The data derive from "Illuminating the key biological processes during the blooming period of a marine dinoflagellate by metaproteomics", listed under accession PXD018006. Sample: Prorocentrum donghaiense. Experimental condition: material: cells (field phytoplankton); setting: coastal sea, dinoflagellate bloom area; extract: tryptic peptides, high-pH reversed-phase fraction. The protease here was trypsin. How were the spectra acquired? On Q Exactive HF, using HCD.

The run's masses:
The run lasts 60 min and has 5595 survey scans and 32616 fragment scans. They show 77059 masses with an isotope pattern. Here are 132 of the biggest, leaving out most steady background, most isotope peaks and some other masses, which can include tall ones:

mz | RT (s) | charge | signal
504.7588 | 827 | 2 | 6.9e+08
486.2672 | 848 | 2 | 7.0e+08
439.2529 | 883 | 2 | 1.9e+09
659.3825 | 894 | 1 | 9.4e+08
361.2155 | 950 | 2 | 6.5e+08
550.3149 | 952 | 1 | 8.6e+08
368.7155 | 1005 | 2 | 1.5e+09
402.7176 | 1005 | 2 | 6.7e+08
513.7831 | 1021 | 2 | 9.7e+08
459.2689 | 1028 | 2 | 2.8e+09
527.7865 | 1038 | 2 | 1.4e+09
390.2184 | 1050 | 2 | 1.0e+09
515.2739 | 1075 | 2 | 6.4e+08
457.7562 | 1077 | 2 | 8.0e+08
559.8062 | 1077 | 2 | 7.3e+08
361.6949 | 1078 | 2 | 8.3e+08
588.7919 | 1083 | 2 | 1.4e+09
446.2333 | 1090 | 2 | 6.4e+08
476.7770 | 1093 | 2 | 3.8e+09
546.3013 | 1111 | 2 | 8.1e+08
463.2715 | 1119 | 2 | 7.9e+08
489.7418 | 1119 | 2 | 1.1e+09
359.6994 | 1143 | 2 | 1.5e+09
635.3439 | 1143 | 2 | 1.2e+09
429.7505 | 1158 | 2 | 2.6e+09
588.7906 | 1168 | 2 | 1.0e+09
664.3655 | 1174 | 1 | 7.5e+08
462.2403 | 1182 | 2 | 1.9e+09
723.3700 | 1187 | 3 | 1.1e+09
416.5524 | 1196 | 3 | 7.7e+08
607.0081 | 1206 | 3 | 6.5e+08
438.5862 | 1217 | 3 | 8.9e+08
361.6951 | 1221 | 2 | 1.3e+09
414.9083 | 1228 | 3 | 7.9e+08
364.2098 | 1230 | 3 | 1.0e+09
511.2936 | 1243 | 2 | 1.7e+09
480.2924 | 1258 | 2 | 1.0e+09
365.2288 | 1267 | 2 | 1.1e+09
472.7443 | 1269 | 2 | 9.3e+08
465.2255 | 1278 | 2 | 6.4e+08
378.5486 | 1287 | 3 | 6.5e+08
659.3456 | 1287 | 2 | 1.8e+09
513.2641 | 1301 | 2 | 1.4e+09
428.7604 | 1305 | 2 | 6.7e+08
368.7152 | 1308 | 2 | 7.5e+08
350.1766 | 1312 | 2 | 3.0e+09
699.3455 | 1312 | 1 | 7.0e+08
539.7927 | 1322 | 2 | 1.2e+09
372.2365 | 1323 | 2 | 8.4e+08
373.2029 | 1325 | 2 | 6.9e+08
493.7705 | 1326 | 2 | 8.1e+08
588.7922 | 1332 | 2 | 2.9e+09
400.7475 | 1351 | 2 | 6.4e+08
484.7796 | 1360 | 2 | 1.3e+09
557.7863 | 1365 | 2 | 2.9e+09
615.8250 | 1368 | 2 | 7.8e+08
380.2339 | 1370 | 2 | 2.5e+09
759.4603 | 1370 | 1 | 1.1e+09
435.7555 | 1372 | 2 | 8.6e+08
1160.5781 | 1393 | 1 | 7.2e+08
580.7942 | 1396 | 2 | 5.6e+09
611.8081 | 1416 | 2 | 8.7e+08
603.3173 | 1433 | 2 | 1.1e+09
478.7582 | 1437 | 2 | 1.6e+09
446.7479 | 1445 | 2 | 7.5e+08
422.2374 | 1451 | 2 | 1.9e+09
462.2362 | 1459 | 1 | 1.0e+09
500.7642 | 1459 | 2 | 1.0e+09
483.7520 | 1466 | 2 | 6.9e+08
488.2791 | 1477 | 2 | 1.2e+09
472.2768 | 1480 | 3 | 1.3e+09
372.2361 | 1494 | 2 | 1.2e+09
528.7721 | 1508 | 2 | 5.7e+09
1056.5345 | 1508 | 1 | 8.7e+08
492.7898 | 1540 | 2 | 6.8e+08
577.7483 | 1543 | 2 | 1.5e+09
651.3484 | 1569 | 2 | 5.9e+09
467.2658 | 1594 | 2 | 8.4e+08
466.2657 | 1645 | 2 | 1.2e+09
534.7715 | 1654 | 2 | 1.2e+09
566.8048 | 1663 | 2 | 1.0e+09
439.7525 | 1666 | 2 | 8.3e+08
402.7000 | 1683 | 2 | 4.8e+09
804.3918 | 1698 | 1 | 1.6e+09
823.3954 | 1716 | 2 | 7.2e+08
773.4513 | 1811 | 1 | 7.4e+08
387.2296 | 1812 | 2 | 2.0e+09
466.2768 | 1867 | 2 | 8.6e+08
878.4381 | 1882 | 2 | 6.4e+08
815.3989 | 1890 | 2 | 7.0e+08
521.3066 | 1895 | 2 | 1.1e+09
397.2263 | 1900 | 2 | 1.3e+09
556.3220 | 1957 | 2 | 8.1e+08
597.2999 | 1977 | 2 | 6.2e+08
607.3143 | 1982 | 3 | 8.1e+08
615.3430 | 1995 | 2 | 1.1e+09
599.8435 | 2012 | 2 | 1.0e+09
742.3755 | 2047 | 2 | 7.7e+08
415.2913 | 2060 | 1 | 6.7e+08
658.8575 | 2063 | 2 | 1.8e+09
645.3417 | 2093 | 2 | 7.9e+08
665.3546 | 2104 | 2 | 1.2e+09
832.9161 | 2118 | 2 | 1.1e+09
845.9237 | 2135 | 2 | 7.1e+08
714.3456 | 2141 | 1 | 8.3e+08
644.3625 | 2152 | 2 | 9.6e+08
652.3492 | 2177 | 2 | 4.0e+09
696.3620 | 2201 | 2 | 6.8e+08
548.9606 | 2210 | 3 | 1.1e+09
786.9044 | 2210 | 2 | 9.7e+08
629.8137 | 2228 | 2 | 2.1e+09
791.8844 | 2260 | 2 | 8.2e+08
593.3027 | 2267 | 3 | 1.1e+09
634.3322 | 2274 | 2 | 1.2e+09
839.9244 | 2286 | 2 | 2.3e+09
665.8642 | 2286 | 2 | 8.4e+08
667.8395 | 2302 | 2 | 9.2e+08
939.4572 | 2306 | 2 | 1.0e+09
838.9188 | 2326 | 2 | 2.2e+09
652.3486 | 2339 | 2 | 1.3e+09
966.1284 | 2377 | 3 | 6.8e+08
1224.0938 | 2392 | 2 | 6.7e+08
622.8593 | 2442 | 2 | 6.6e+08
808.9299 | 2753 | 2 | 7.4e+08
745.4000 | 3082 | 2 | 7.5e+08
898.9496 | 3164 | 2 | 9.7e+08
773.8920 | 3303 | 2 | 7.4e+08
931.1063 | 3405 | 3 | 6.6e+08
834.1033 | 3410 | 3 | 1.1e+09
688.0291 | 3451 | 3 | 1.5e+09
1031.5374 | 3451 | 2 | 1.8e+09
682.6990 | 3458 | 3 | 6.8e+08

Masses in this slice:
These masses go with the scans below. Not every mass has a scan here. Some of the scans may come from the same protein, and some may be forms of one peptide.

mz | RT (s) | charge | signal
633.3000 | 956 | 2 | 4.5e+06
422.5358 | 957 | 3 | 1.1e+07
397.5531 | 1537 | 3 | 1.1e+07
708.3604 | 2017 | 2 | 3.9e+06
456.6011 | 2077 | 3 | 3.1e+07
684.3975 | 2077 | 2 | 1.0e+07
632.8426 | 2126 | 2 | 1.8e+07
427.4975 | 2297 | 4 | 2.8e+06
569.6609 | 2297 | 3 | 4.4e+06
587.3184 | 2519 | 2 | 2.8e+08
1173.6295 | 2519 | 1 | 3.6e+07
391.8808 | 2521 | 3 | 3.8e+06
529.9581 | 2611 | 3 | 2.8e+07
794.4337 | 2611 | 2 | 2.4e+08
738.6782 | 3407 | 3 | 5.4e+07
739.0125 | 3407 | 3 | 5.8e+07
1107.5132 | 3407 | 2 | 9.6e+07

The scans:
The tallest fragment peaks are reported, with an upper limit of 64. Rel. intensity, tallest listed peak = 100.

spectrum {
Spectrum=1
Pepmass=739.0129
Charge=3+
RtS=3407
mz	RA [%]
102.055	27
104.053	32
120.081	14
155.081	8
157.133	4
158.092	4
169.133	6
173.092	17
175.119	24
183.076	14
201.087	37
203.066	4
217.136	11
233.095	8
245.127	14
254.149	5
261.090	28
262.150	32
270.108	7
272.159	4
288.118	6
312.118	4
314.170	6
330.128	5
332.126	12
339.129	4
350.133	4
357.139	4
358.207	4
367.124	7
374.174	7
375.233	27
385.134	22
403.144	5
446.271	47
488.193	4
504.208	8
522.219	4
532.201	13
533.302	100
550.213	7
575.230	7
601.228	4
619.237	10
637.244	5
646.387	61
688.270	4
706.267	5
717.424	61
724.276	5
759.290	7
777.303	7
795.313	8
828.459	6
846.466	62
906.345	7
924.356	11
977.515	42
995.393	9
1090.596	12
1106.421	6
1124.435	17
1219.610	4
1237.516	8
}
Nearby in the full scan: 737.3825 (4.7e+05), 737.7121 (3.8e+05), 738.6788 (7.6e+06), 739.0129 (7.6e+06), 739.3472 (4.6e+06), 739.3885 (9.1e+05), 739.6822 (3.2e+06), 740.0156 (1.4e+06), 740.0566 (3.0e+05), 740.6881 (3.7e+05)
Ion assignments: 175.119 -> y1 +R, 262.150 -> y2 +S, 375.233 -> y3 +L, 446.271 -> y4 +A, 533.302 -> y5 +S, 646.387 -> y6 +L, 717.424 -> y7 +A, 846.466 -> y8 +E, 1090.596 -> y10 +LM, 201.087 -> b2 +EA, 288.118 -> b3 +S, 403.144 -> b4 +D, 550.213 -> b5 +F, 637.244 -> b6 +S, 724.276 -> b7 +S, 795.313 -> b8 +A, 924.356 -> b9 +E, 995.393 -> b10 +A, 1124.435 -> b11 +Q[Deamidated], 1237.516 -> b12 +L, 158.092 -> y1-NH3, 358.207 -> y3-NH3, 828.459 -> y8-H2O, 183.076 -> b2-H2O, 270.108 -> b3-H2O, 385.134 -> b4-H2O, 532.201 -> b5-H2O, 619.237 -> b6-H2O, 706.267 -> b7-H2O, 777.303 -> b8-H2O, 906.345 -> b9-H2O, 1106.421 -> b11-H2O, 102.055 -> a1, 173.092 -> a2, 522.219 -> a5, 203.066 -> int(SD), 233.095 -> int(ME-CO), 254.149 -> int(ALS-H2O), 261.090 -> int(ME), 272.159 -> int(ALS), 312.118 -> int(EAQ[Deamidated]-H2O), 314.170 -> int(AQ[Deamidated]L), 330.128 -> int(EAQ[Deamidated]), 332.126 -> int(MEA), 350.133 -> int(SDF), 374.174 -> int(Q[Deamidated]LM), 104.053 -> M immonium, 120.081 -> F immonium
Rank 1: EASDFSSAEAQ[Deamidated]LMEALSALSR picked at isotope +1 - 90%

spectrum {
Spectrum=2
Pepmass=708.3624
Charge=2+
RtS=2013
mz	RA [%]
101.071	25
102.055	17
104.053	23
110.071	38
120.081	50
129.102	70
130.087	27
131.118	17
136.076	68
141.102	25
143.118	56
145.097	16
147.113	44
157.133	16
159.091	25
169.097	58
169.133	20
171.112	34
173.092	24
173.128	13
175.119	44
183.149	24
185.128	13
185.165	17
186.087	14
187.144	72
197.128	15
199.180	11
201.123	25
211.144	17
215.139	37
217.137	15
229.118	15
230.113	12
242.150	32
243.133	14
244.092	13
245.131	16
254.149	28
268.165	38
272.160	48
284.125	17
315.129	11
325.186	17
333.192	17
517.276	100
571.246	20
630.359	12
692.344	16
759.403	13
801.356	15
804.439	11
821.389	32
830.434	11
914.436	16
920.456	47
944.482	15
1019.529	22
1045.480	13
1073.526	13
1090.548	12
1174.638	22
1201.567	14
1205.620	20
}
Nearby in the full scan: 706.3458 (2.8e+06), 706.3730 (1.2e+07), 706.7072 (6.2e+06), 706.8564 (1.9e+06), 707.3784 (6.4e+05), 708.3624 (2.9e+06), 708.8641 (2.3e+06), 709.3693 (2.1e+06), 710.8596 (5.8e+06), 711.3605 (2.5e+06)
Ion assignments: 147.113 -> y1 +K, 571.246 -> y5, 801.356 -> y7 +MV, 914.436 -> y8 +I, 1045.480 -> y9 +M, 1201.567 -> y11 +GV, 215.139 -> b2 +TL, 272.160 -> b3 +G, 129.102 -> y1-H2O, 130.087 -> y1-NH3, 197.128 -> b2-H2O, 254.149 -> b3-H2O, 187.144 -> a2, 104.053 -> M immonium, 110.071 -> H immonium
Rank 1: TLGVMIMVHGDDK - 90%

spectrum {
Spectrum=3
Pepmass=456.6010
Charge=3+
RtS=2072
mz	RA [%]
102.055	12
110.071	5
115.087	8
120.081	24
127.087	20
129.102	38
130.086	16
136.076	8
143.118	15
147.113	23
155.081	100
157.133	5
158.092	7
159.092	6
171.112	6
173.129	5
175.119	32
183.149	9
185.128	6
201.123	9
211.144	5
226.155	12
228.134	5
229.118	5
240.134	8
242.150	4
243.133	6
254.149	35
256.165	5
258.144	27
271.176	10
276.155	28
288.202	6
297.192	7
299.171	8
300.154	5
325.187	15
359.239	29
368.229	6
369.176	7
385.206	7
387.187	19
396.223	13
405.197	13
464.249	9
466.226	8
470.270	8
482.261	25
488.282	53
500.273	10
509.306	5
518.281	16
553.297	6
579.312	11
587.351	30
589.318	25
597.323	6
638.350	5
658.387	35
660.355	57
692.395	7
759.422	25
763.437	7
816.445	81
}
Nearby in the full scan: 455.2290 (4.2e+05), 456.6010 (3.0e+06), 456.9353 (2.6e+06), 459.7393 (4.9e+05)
Ion assignments: 175.119 -> y1 +R, 288.202 -> y2 +L, 359.239 -> y3 +A, 488.282 -> y4 +E, 587.351 -> y5 +V, 658.387 -> y6 +A, 387.187 -> b3 +EEK, 500.273 -> b4 +L, 597.323 -> b5 +P, 158.092 -> y1-NH3, 271.176 -> y2-NH3, 470.270 -> y4-H2O, 369.176 -> b3-H2O, 482.261 -> b4-H2O, 579.312 -> b5-H2O, 692.395 -> b6-H2O, 763.437 -> b7-H2O, 102.055 -> a1, 300.154 -> int(AVE)
Rank 1: EEKLPIAVEALR - 95%

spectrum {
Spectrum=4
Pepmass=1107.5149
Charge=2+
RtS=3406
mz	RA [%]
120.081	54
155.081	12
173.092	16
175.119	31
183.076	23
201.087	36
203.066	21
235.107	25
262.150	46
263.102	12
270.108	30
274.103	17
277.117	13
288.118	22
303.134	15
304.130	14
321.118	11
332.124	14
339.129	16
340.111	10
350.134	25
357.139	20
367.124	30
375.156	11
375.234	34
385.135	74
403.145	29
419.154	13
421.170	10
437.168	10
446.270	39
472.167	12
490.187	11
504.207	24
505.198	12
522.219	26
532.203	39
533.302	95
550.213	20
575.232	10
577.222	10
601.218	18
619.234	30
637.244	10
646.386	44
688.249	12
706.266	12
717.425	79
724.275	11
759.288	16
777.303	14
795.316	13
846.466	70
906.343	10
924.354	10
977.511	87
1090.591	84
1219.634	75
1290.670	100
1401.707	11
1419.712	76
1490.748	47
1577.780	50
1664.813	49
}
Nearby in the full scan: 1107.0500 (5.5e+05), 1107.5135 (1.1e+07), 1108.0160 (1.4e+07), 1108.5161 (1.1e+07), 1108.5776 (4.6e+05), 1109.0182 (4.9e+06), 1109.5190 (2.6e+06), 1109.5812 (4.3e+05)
Ion assignments: 175.119 -> y1 +R, 262.150 -> y2 +S, 375.234 -> y3 +L, 446.270 -> y4 +A, 533.302 -> y5 +S, 646.386 -> y6 +L, 717.425 -> y7 +A, 846.466 -> y8 +E, 977.511 -> y9 +M, 1090.591 -> y10 +L, 1219.634 -> y11 +Q[Deamidated], 1290.670 -> y12 +A, 1419.712 -> y13 +E, 1490.748 -> y14 +A, 1577.780 -> y15 +S, 1664.813 -> y16 +S, 201.087 -> b2 +EA, 288.118 -> b3 +S, 403.145 -> b4 +D, 550.213 -> b5 +F, 637.244 -> b6 +S, 724.275 -> b7 +S, 795.316 -> b8 +A, 924.354 -> b9 +E, 1401.707 -> y13-H2O, 183.076 -> b2-H2O, 270.108 -> b3-H2O, 385.135 -> b4-H2O, 532.203 -> b5-H2O, 619.234 -> b6-H2O, 706.266 -> b7-H2O, 777.303 -> b8-H2O, 906.343 -> b9-H2O, 173.092 -> a2, 522.219 -> a5, 203.066 -> int(SD), 235.107 -> int(FS), 263.102 -> int(DF), 274.103 -> int(ASD), 332.124 -> int(MEA), 350.134 -> int(SDF), 421.170 -> int(ASDF), 437.168 -> int(SDFS), 120.081 -> F immonium
Rank 1: EASDFSSAEAQ[Deamidated]LMEALSALSR - 99%

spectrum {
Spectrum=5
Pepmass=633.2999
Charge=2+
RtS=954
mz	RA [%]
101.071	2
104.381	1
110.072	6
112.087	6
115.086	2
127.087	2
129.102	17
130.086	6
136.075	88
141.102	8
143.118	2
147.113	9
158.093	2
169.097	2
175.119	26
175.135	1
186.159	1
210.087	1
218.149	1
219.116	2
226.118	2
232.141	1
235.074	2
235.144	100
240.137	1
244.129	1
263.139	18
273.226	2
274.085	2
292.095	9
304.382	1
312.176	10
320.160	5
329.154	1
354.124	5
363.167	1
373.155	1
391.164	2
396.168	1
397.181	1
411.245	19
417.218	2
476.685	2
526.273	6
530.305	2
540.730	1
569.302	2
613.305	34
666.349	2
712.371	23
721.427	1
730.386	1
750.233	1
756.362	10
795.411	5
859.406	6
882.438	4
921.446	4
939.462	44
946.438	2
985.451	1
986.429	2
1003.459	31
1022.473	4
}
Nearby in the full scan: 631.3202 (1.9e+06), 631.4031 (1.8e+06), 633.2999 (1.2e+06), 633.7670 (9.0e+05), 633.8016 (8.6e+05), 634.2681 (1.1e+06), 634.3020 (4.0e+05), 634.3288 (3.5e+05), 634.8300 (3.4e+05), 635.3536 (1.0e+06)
Ion assignments: 175.119 -> y1 +R, 312.176 -> y2 +H, 411.245 -> y3 +V, 526.273 -> y4 +D, 613.305 -> y5 +S, 712.371 -> y6 +V, 859.406 -> y7 +M[Oxidation], 946.438 -> y8 +S, 1003.459 -> y9 +G, 263.139 -> b2 +YV, 320.160 -> b3 +G, 158.093 -> y1-NH3, 795.411 -> y7-CH4SO, 882.438 -> y8-CH4SO, 939.462 -> y9-CH4SO, 985.451 -> y9-H2O, 986.429 -> y9-NH3, 235.144 -> a2, 226.118 -> int(VGS-H2O), 235.074 -> int(SM[Oxidation]), 244.129 -> int(VGS), 274.085 -> int(GSM[Oxidation]-H2O), 292.095 -> int(GSM[Oxidation]), 391.164 -> int(VGSM[Oxidation]), 110.072 -> H immonium, 112.087 -> R-NH3 immonium, 136.075 -> Y immonium
Rank 1: YVGSM[Oxidation]VSDVHR - 99%

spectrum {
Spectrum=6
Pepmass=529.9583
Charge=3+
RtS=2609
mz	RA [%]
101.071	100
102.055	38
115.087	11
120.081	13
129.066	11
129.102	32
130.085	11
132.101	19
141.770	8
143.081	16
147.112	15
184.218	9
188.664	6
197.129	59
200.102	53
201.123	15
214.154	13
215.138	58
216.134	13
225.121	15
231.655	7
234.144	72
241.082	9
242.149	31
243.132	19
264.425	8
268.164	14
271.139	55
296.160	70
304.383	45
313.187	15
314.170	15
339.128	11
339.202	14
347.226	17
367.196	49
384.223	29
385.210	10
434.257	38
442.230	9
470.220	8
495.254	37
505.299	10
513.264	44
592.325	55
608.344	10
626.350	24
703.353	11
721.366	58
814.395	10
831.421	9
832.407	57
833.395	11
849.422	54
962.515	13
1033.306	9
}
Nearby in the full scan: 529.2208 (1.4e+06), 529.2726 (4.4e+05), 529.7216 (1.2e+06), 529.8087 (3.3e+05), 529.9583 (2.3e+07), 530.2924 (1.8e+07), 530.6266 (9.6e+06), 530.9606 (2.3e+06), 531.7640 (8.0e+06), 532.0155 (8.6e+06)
Ion assignments: 147.112 -> y1 +K, 234.144 -> y2 +S, 347.226 -> y3 +L, 434.257 -> y4 +S, 505.299 -> y5 +A, 592.325 -> y6 +S, 721.366 -> y7 +E, 849.422 -> y8 +Q, 962.515 -> y9 +L, 243.132 -> b2 +EL, 314.170 -> b3 +A, 385.210 -> b4 +A, 513.264 -> b5 +Q, 626.350 -> b6 +I, 129.102 -> y1-H2O, 130.085 -> y1-NH3, 216.134 -> y2-H2O, 703.353 -> y7-H2O, 831.421 -> y8-H2O, 832.407 -> y8-NH3, 225.121 -> b2-H2O, 296.160 -> b3-H2O, 367.196 -> b4-H2O, 495.254 -> b5-H2O, 608.344 -> b6-H2O, 102.055 -> a1, 215.138 -> a2, 115.087 -> int(AA-CO), 143.081 -> int(AA), 200.102 -> int(AQ), 201.123 -> int(SL), 214.154 -> int(QI-CO), 242.149 -> int(QI), 271.139 -> int(AAQ), 313.187 -> int(AQI), 384.223 -> int(LAAQ), 101.071 -> Q immonium
Rank 1: ELAAQILQESASLSK - 99%

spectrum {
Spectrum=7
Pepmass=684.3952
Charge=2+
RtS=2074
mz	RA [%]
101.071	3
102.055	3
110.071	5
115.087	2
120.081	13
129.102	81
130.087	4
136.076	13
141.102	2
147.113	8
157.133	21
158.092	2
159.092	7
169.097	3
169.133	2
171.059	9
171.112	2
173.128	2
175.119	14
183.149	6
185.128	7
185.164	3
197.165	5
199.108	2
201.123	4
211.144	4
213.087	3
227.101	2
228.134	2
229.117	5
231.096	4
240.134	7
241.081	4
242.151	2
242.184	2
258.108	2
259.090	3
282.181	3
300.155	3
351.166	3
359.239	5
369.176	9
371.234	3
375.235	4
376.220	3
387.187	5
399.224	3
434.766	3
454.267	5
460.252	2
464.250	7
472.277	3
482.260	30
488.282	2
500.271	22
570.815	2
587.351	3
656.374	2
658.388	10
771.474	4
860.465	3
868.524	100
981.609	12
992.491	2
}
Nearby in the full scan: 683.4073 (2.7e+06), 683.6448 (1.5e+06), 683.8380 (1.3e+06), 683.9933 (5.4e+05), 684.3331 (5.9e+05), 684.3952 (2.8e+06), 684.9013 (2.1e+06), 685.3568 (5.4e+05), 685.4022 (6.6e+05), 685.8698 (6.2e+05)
Same neutral mass as scan 3, at another charge and at about the same time. Recurring here: scan 3's b3, b4, y1, y3, y4, y5 and y6.
Ion assignments: 175.119 -> y1 +R, 359.239 -> y3 +AL, 488.282 -> y4 +E, 587.351 -> y5 +V, 658.388 -> y6 +A, 771.474 -> y7 +I, 868.524 -> y8 +P, 434.766 -> y8^2+, 981.609 -> y9 +L, 259.090 -> b2 +EE, 387.187 -> b3 +K, 500.271 -> b4 +L, 158.092 -> y1-NH3, 241.081 -> b2-H2O, 369.176 -> b3-H2O, 482.260 -> b4-H2O, 102.055 -> a1, 231.096 -> a2, 472.277 -> a4, 157.133 -> int(IA-CO), 171.112 -> int(AV), 183.149 -> int(LP-CO), 185.128 -> int(IA), 201.123 -> int(VE-CO), 211.144 -> int(LP), 229.117 -> int(VE), 242.184 -> int(KL), 282.181 -> int(PIA), 300.155 -> int(AVE)
Rank 1: EEKLPIAVEALR - 99%

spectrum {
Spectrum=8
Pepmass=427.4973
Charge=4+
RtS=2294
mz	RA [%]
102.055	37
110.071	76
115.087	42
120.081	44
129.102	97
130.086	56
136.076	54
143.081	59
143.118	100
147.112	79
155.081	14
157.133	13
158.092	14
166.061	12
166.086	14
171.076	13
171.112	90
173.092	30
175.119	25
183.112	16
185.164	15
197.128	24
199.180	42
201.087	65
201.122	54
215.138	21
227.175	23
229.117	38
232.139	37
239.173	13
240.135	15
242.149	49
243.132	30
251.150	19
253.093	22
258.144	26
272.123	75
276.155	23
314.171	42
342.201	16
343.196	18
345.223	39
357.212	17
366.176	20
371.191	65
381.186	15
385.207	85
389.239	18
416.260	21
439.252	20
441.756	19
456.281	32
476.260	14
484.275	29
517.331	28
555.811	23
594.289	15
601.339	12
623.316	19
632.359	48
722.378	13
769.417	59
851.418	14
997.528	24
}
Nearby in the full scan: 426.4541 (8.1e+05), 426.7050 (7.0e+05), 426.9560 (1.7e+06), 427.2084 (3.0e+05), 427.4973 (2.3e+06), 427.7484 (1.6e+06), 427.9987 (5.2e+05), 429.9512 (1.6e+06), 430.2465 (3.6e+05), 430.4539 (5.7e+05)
Ion assignments: 147.112 -> y1 +K, 276.155 -> y2 +E, 389.239 -> y3 +L, 517.331 -> y4 +K, 632.359 -> y5 +D, 769.417 -> y6 +H, 441.756 -> y7^2+ +I, 997.528 -> y8 +D, 555.811 -> y9^2+ +L, 171.112 -> b2 +VA, 242.149 -> b3 +A, 371.191 -> b4 +E, 484.275 -> b5 +L, 129.102 -> y1-H2O, 130.086 -> y1-NH3, 258.144 -> y2-H2O, 143.118 -> a2, 343.196 -> a4, 456.281 -> a5, 115.087 -> int(AA-CO), 143.081 -> int(AA), 173.092 -> int(AE-CO), 199.180 -> int(LI-CO), 201.087 -> int(AE), 201.122 -> int(LD-CO), 215.138 -> int(EL-CO), 227.175 -> int(LI), 229.117 -> int(LD), 243.132 -> int(EL), 251.150 -> int(IH), 253.093 -> int(HD), 272.123 -> int(AAE), 314.171 -> int(AEL), 342.201 -> int(ILD), 357.212 -> int(DKL), 366.176 -> int(DIH), 381.186 -> int(HDK), 385.207 -> int(AAEL), 102.055 -> E immonium, 110.071 -> H immonium
Rank 1: VAAELILDIHDKLEK - 99%

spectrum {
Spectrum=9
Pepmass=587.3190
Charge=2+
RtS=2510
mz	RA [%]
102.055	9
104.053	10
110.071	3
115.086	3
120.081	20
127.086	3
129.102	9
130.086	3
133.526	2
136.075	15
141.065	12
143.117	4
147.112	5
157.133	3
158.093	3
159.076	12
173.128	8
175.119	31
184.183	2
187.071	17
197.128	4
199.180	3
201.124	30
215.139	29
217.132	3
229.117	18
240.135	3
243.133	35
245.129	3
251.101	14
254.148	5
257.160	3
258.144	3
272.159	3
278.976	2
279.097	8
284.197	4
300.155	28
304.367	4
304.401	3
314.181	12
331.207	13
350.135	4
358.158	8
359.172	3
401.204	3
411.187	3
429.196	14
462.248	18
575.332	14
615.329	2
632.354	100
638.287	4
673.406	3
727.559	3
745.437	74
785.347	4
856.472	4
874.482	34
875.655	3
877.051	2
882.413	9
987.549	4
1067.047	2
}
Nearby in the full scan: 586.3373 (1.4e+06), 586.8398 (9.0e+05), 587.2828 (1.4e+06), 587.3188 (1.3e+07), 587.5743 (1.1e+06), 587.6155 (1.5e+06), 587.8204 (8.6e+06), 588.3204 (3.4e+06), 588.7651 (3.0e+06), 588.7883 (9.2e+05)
Ion assignments: 175.119 -> y1 +R, 331.207 -> y3 +GV, 462.248 -> y4 +M, 575.332 -> y5 +L, 632.354 -> y6 +G, 745.437 -> y7 +L, 874.482 -> y8 +E, 187.071 -> b2 +AD, 300.155 -> b3 +L, 429.196 -> b4 +E, 158.093 -> y1-NH3, 257.160 -> y2-NH3, 314.181 -> y3-NH3, 615.329 -> y6-NH3, 856.472 -> y8-H2O, 411.187 -> b4-H2O, 159.076 -> a2, 272.159 -> a3, 401.204 -> a4, 201.124 -> int(DL-CO), 215.139 -> int(LE-CO), 229.117 -> int(DL), 243.133 -> int(LE), 245.129 -> int(LM), 284.197 -> int(LGL), 358.158 -> int(DLE), 359.172 -> int(GLMG), 102.055 -> E immonium, 104.053 -> M immonium
Rank 1: ADLELGLMGVR - 99%

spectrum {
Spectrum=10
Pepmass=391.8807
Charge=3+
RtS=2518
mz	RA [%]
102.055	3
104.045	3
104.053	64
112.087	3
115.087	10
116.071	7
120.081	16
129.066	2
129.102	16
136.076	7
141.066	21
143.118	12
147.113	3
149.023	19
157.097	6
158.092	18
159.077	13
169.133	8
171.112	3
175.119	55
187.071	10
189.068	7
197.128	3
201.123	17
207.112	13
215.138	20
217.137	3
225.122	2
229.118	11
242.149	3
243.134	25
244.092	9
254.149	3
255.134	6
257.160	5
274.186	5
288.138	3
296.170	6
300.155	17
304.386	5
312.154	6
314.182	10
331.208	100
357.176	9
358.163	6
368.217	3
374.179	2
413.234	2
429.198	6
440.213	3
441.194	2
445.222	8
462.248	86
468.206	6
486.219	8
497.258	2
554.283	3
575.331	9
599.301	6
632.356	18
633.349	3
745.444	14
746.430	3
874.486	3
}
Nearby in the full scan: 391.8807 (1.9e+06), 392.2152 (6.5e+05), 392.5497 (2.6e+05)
The same neutral mass as scan 9, at another charge and at about the same time. Recurring here: scan 9's b4, y1, y3, y4, y5, y6, y7 and y8.
Ion assignments: 175.119 -> y1 +R, 274.186 -> y2 +V, 331.208 -> y3 +G, 462.248 -> y4 +M, 575.331 -> y5 +L, 632.356 -> y6 +G, 745.444 -> y7 +L, 874.486 -> y8 +E, 187.071 -> b2 +AD, 300.155 -> b3 +L, 429.198 -> b4 +E, 599.301 -> b6 +LG, 158.092 -> y1-NH3, 257.160 -> y2-NH3, 314.182 -> y3-NH3, 445.222 -> y4-NH3, 159.077 -> a2, 129.102 -> int(GV-CO), 143.118 -> int(LG-CO), 157.097 -> int(GV), 171.112 -> int(LG), 189.068 -> int(MG), 201.123 -> int(DL-CO), 215.138 -> int(LE-CO), 225.122 -> int(LE-H2O), 229.118 -> int(DL), 243.134 -> int(LE), 288.138 -> int(MGV), 358.163 -> int(DLE), 102.055 -> E immonium, 104.053 -> M immonium, 112.087 -> R-NH3 immonium
Rank 1: ADLELGLMGVR - 99%

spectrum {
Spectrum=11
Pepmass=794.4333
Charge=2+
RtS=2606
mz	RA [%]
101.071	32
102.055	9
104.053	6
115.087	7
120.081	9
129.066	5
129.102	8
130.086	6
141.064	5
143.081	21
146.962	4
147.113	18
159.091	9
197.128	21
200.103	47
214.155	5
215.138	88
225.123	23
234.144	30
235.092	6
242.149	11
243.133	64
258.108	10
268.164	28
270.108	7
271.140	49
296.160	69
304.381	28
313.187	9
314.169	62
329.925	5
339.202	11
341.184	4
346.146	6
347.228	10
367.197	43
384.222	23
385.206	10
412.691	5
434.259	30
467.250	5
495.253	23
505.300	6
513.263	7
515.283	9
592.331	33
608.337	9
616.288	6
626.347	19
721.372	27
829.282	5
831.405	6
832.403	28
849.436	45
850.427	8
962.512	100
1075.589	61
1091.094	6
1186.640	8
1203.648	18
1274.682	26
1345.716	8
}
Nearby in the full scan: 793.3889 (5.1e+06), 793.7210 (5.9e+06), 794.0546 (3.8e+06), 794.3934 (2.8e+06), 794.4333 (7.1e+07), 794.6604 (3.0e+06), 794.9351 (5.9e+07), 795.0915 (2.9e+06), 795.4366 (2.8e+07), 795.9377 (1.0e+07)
Same neutral mass as scan 6, in a different charge state and at about the same time. The peaks in common include scan 6's y2, y3, y4, y5, y6, y7, y8 and y9.
Ion assignments: 147.113 -> y1 +K, 234.144 -> y2 +S, 347.228 -> y3 +L, 434.259 -> y4 +S, 505.300 -> y5 +A, 592.331 -> y6 +S, 721.372 -> y7 +E, 849.436 -> y8 +Q, 962.512 -> y9 +L, 1075.589 -> y10 +I, 1203.648 -> y11 +Q, 1274.682 -> y12 +A, 1345.716 -> y13 +A, 243.133 -> b2 +EL, 314.169 -> b3 +A, 385.206 -> b4 +A, 513.263 -> b5 +Q, 626.347 -> b6 +I, 129.102 -> y1-H2O, 130.086 -> y1-NH3, 831.405 -> y8-H2O, 832.403 -> y8-NH3, 1186.640 -> y11-NH3, 225.123 -> b2-H2O, 296.160 -> b3-H2O, 367.197 -> b4-H2O, 495.253 -> b5-H2O, 608.337 -> b6-H2O, 102.055 -> a1, 215.138 -> a2, 115.087 -> int(AA-CO), 143.081 -> int(AA), 200.103 -> int(AQ), 214.155 -> int(QI-CO), 242.149 -> int(QI), 258.108 -> int(QE), 271.140 -> int(AAQ), 313.187 -> int(AQI), 384.222 -> int(LAAQ), 101.071 -> Q immonium
Rank 1: ELAAQILQESASLSK - 99%

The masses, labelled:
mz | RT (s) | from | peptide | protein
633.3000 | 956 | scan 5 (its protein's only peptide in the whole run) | YVGSM[Oxidation]VSDVHR | fructose-bisphosphatase (A0ABN9S9S0) (rests on one peptide)
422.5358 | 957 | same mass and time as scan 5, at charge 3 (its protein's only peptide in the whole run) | YVGSM[Oxidation]VSDVHR | fructose-bisphosphatase (A0ABN9S9S0) (rests on one peptide)
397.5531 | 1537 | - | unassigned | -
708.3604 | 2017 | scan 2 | TLGVMIMVHGDDK | proline--tRNA ligase (A0ABN9U7X3)
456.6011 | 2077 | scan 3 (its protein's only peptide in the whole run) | EEKLPIAVEALR | Ribosomal protein L10e/L16 domain-containing protein (A0ABN9SF20) (rests on one peptide)
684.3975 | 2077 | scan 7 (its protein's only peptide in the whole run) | EEKLPIAVEALR | Ribosomal protein L10e/L16 domain-containing protein (A0ABN9SF20) (rests on one peptide)
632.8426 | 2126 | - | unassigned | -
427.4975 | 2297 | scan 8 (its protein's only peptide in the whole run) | VAAELILDIHDKLEK | Eukaryotic translation initiation factor 3 subunit E N-terminal domain-containing protein (A0ABN9QUK4) (rests on one peptide)
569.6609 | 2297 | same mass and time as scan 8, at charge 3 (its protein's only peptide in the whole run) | VAAELILDIHDKLEK | Eukaryotic translation initiation factor 3 subunit E N-terminal domain-containing protein (A0ABN9QUK4) (rests on one peptide)
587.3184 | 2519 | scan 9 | ADLELGLMGVR | Uncharacterized protein (A0ABN9UJZ4)
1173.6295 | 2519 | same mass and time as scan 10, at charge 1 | ADLELGLMGVR | Uncharacterized protein (A0ABN9UJZ4)
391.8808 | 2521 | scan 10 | ADLELGLMGVR | Uncharacterized protein (A0ABN9UJZ4)
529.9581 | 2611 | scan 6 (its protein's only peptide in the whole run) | ELAAQILQESASLSK | Amine oxidase (A0ABN9XVK8) (rests on one peptide)
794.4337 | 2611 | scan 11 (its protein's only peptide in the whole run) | ELAAQILQESASLSK | Amine oxidase (A0ABN9XVK8) (rests on one peptide)
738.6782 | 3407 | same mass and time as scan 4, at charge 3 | EASDFSSAEAQ[Deamidated]LMEALSALSR | Uncharacterized protein (A0ABN9UJZ4)
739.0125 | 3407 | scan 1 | EASDFSSAEAQ[Deamidated]LMEALSALSR picked at isotope +1 | Uncharacterized protein (A0ABN9UJZ4)
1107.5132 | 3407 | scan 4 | EASDFSSAEAQ[Deamidated]LMEALSALSR | Uncharacterized protein (A0ABN9UJZ4)

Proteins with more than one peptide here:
- Scans 1, 4, 9 and 10: 2 peptides of Uncharacterized protein (PCOR1329_LOCUS49205, A0ABN9UJZ4, Prorocentrum cordatum). These scans cover residues 121-141 and 511-521 of its 619 residues.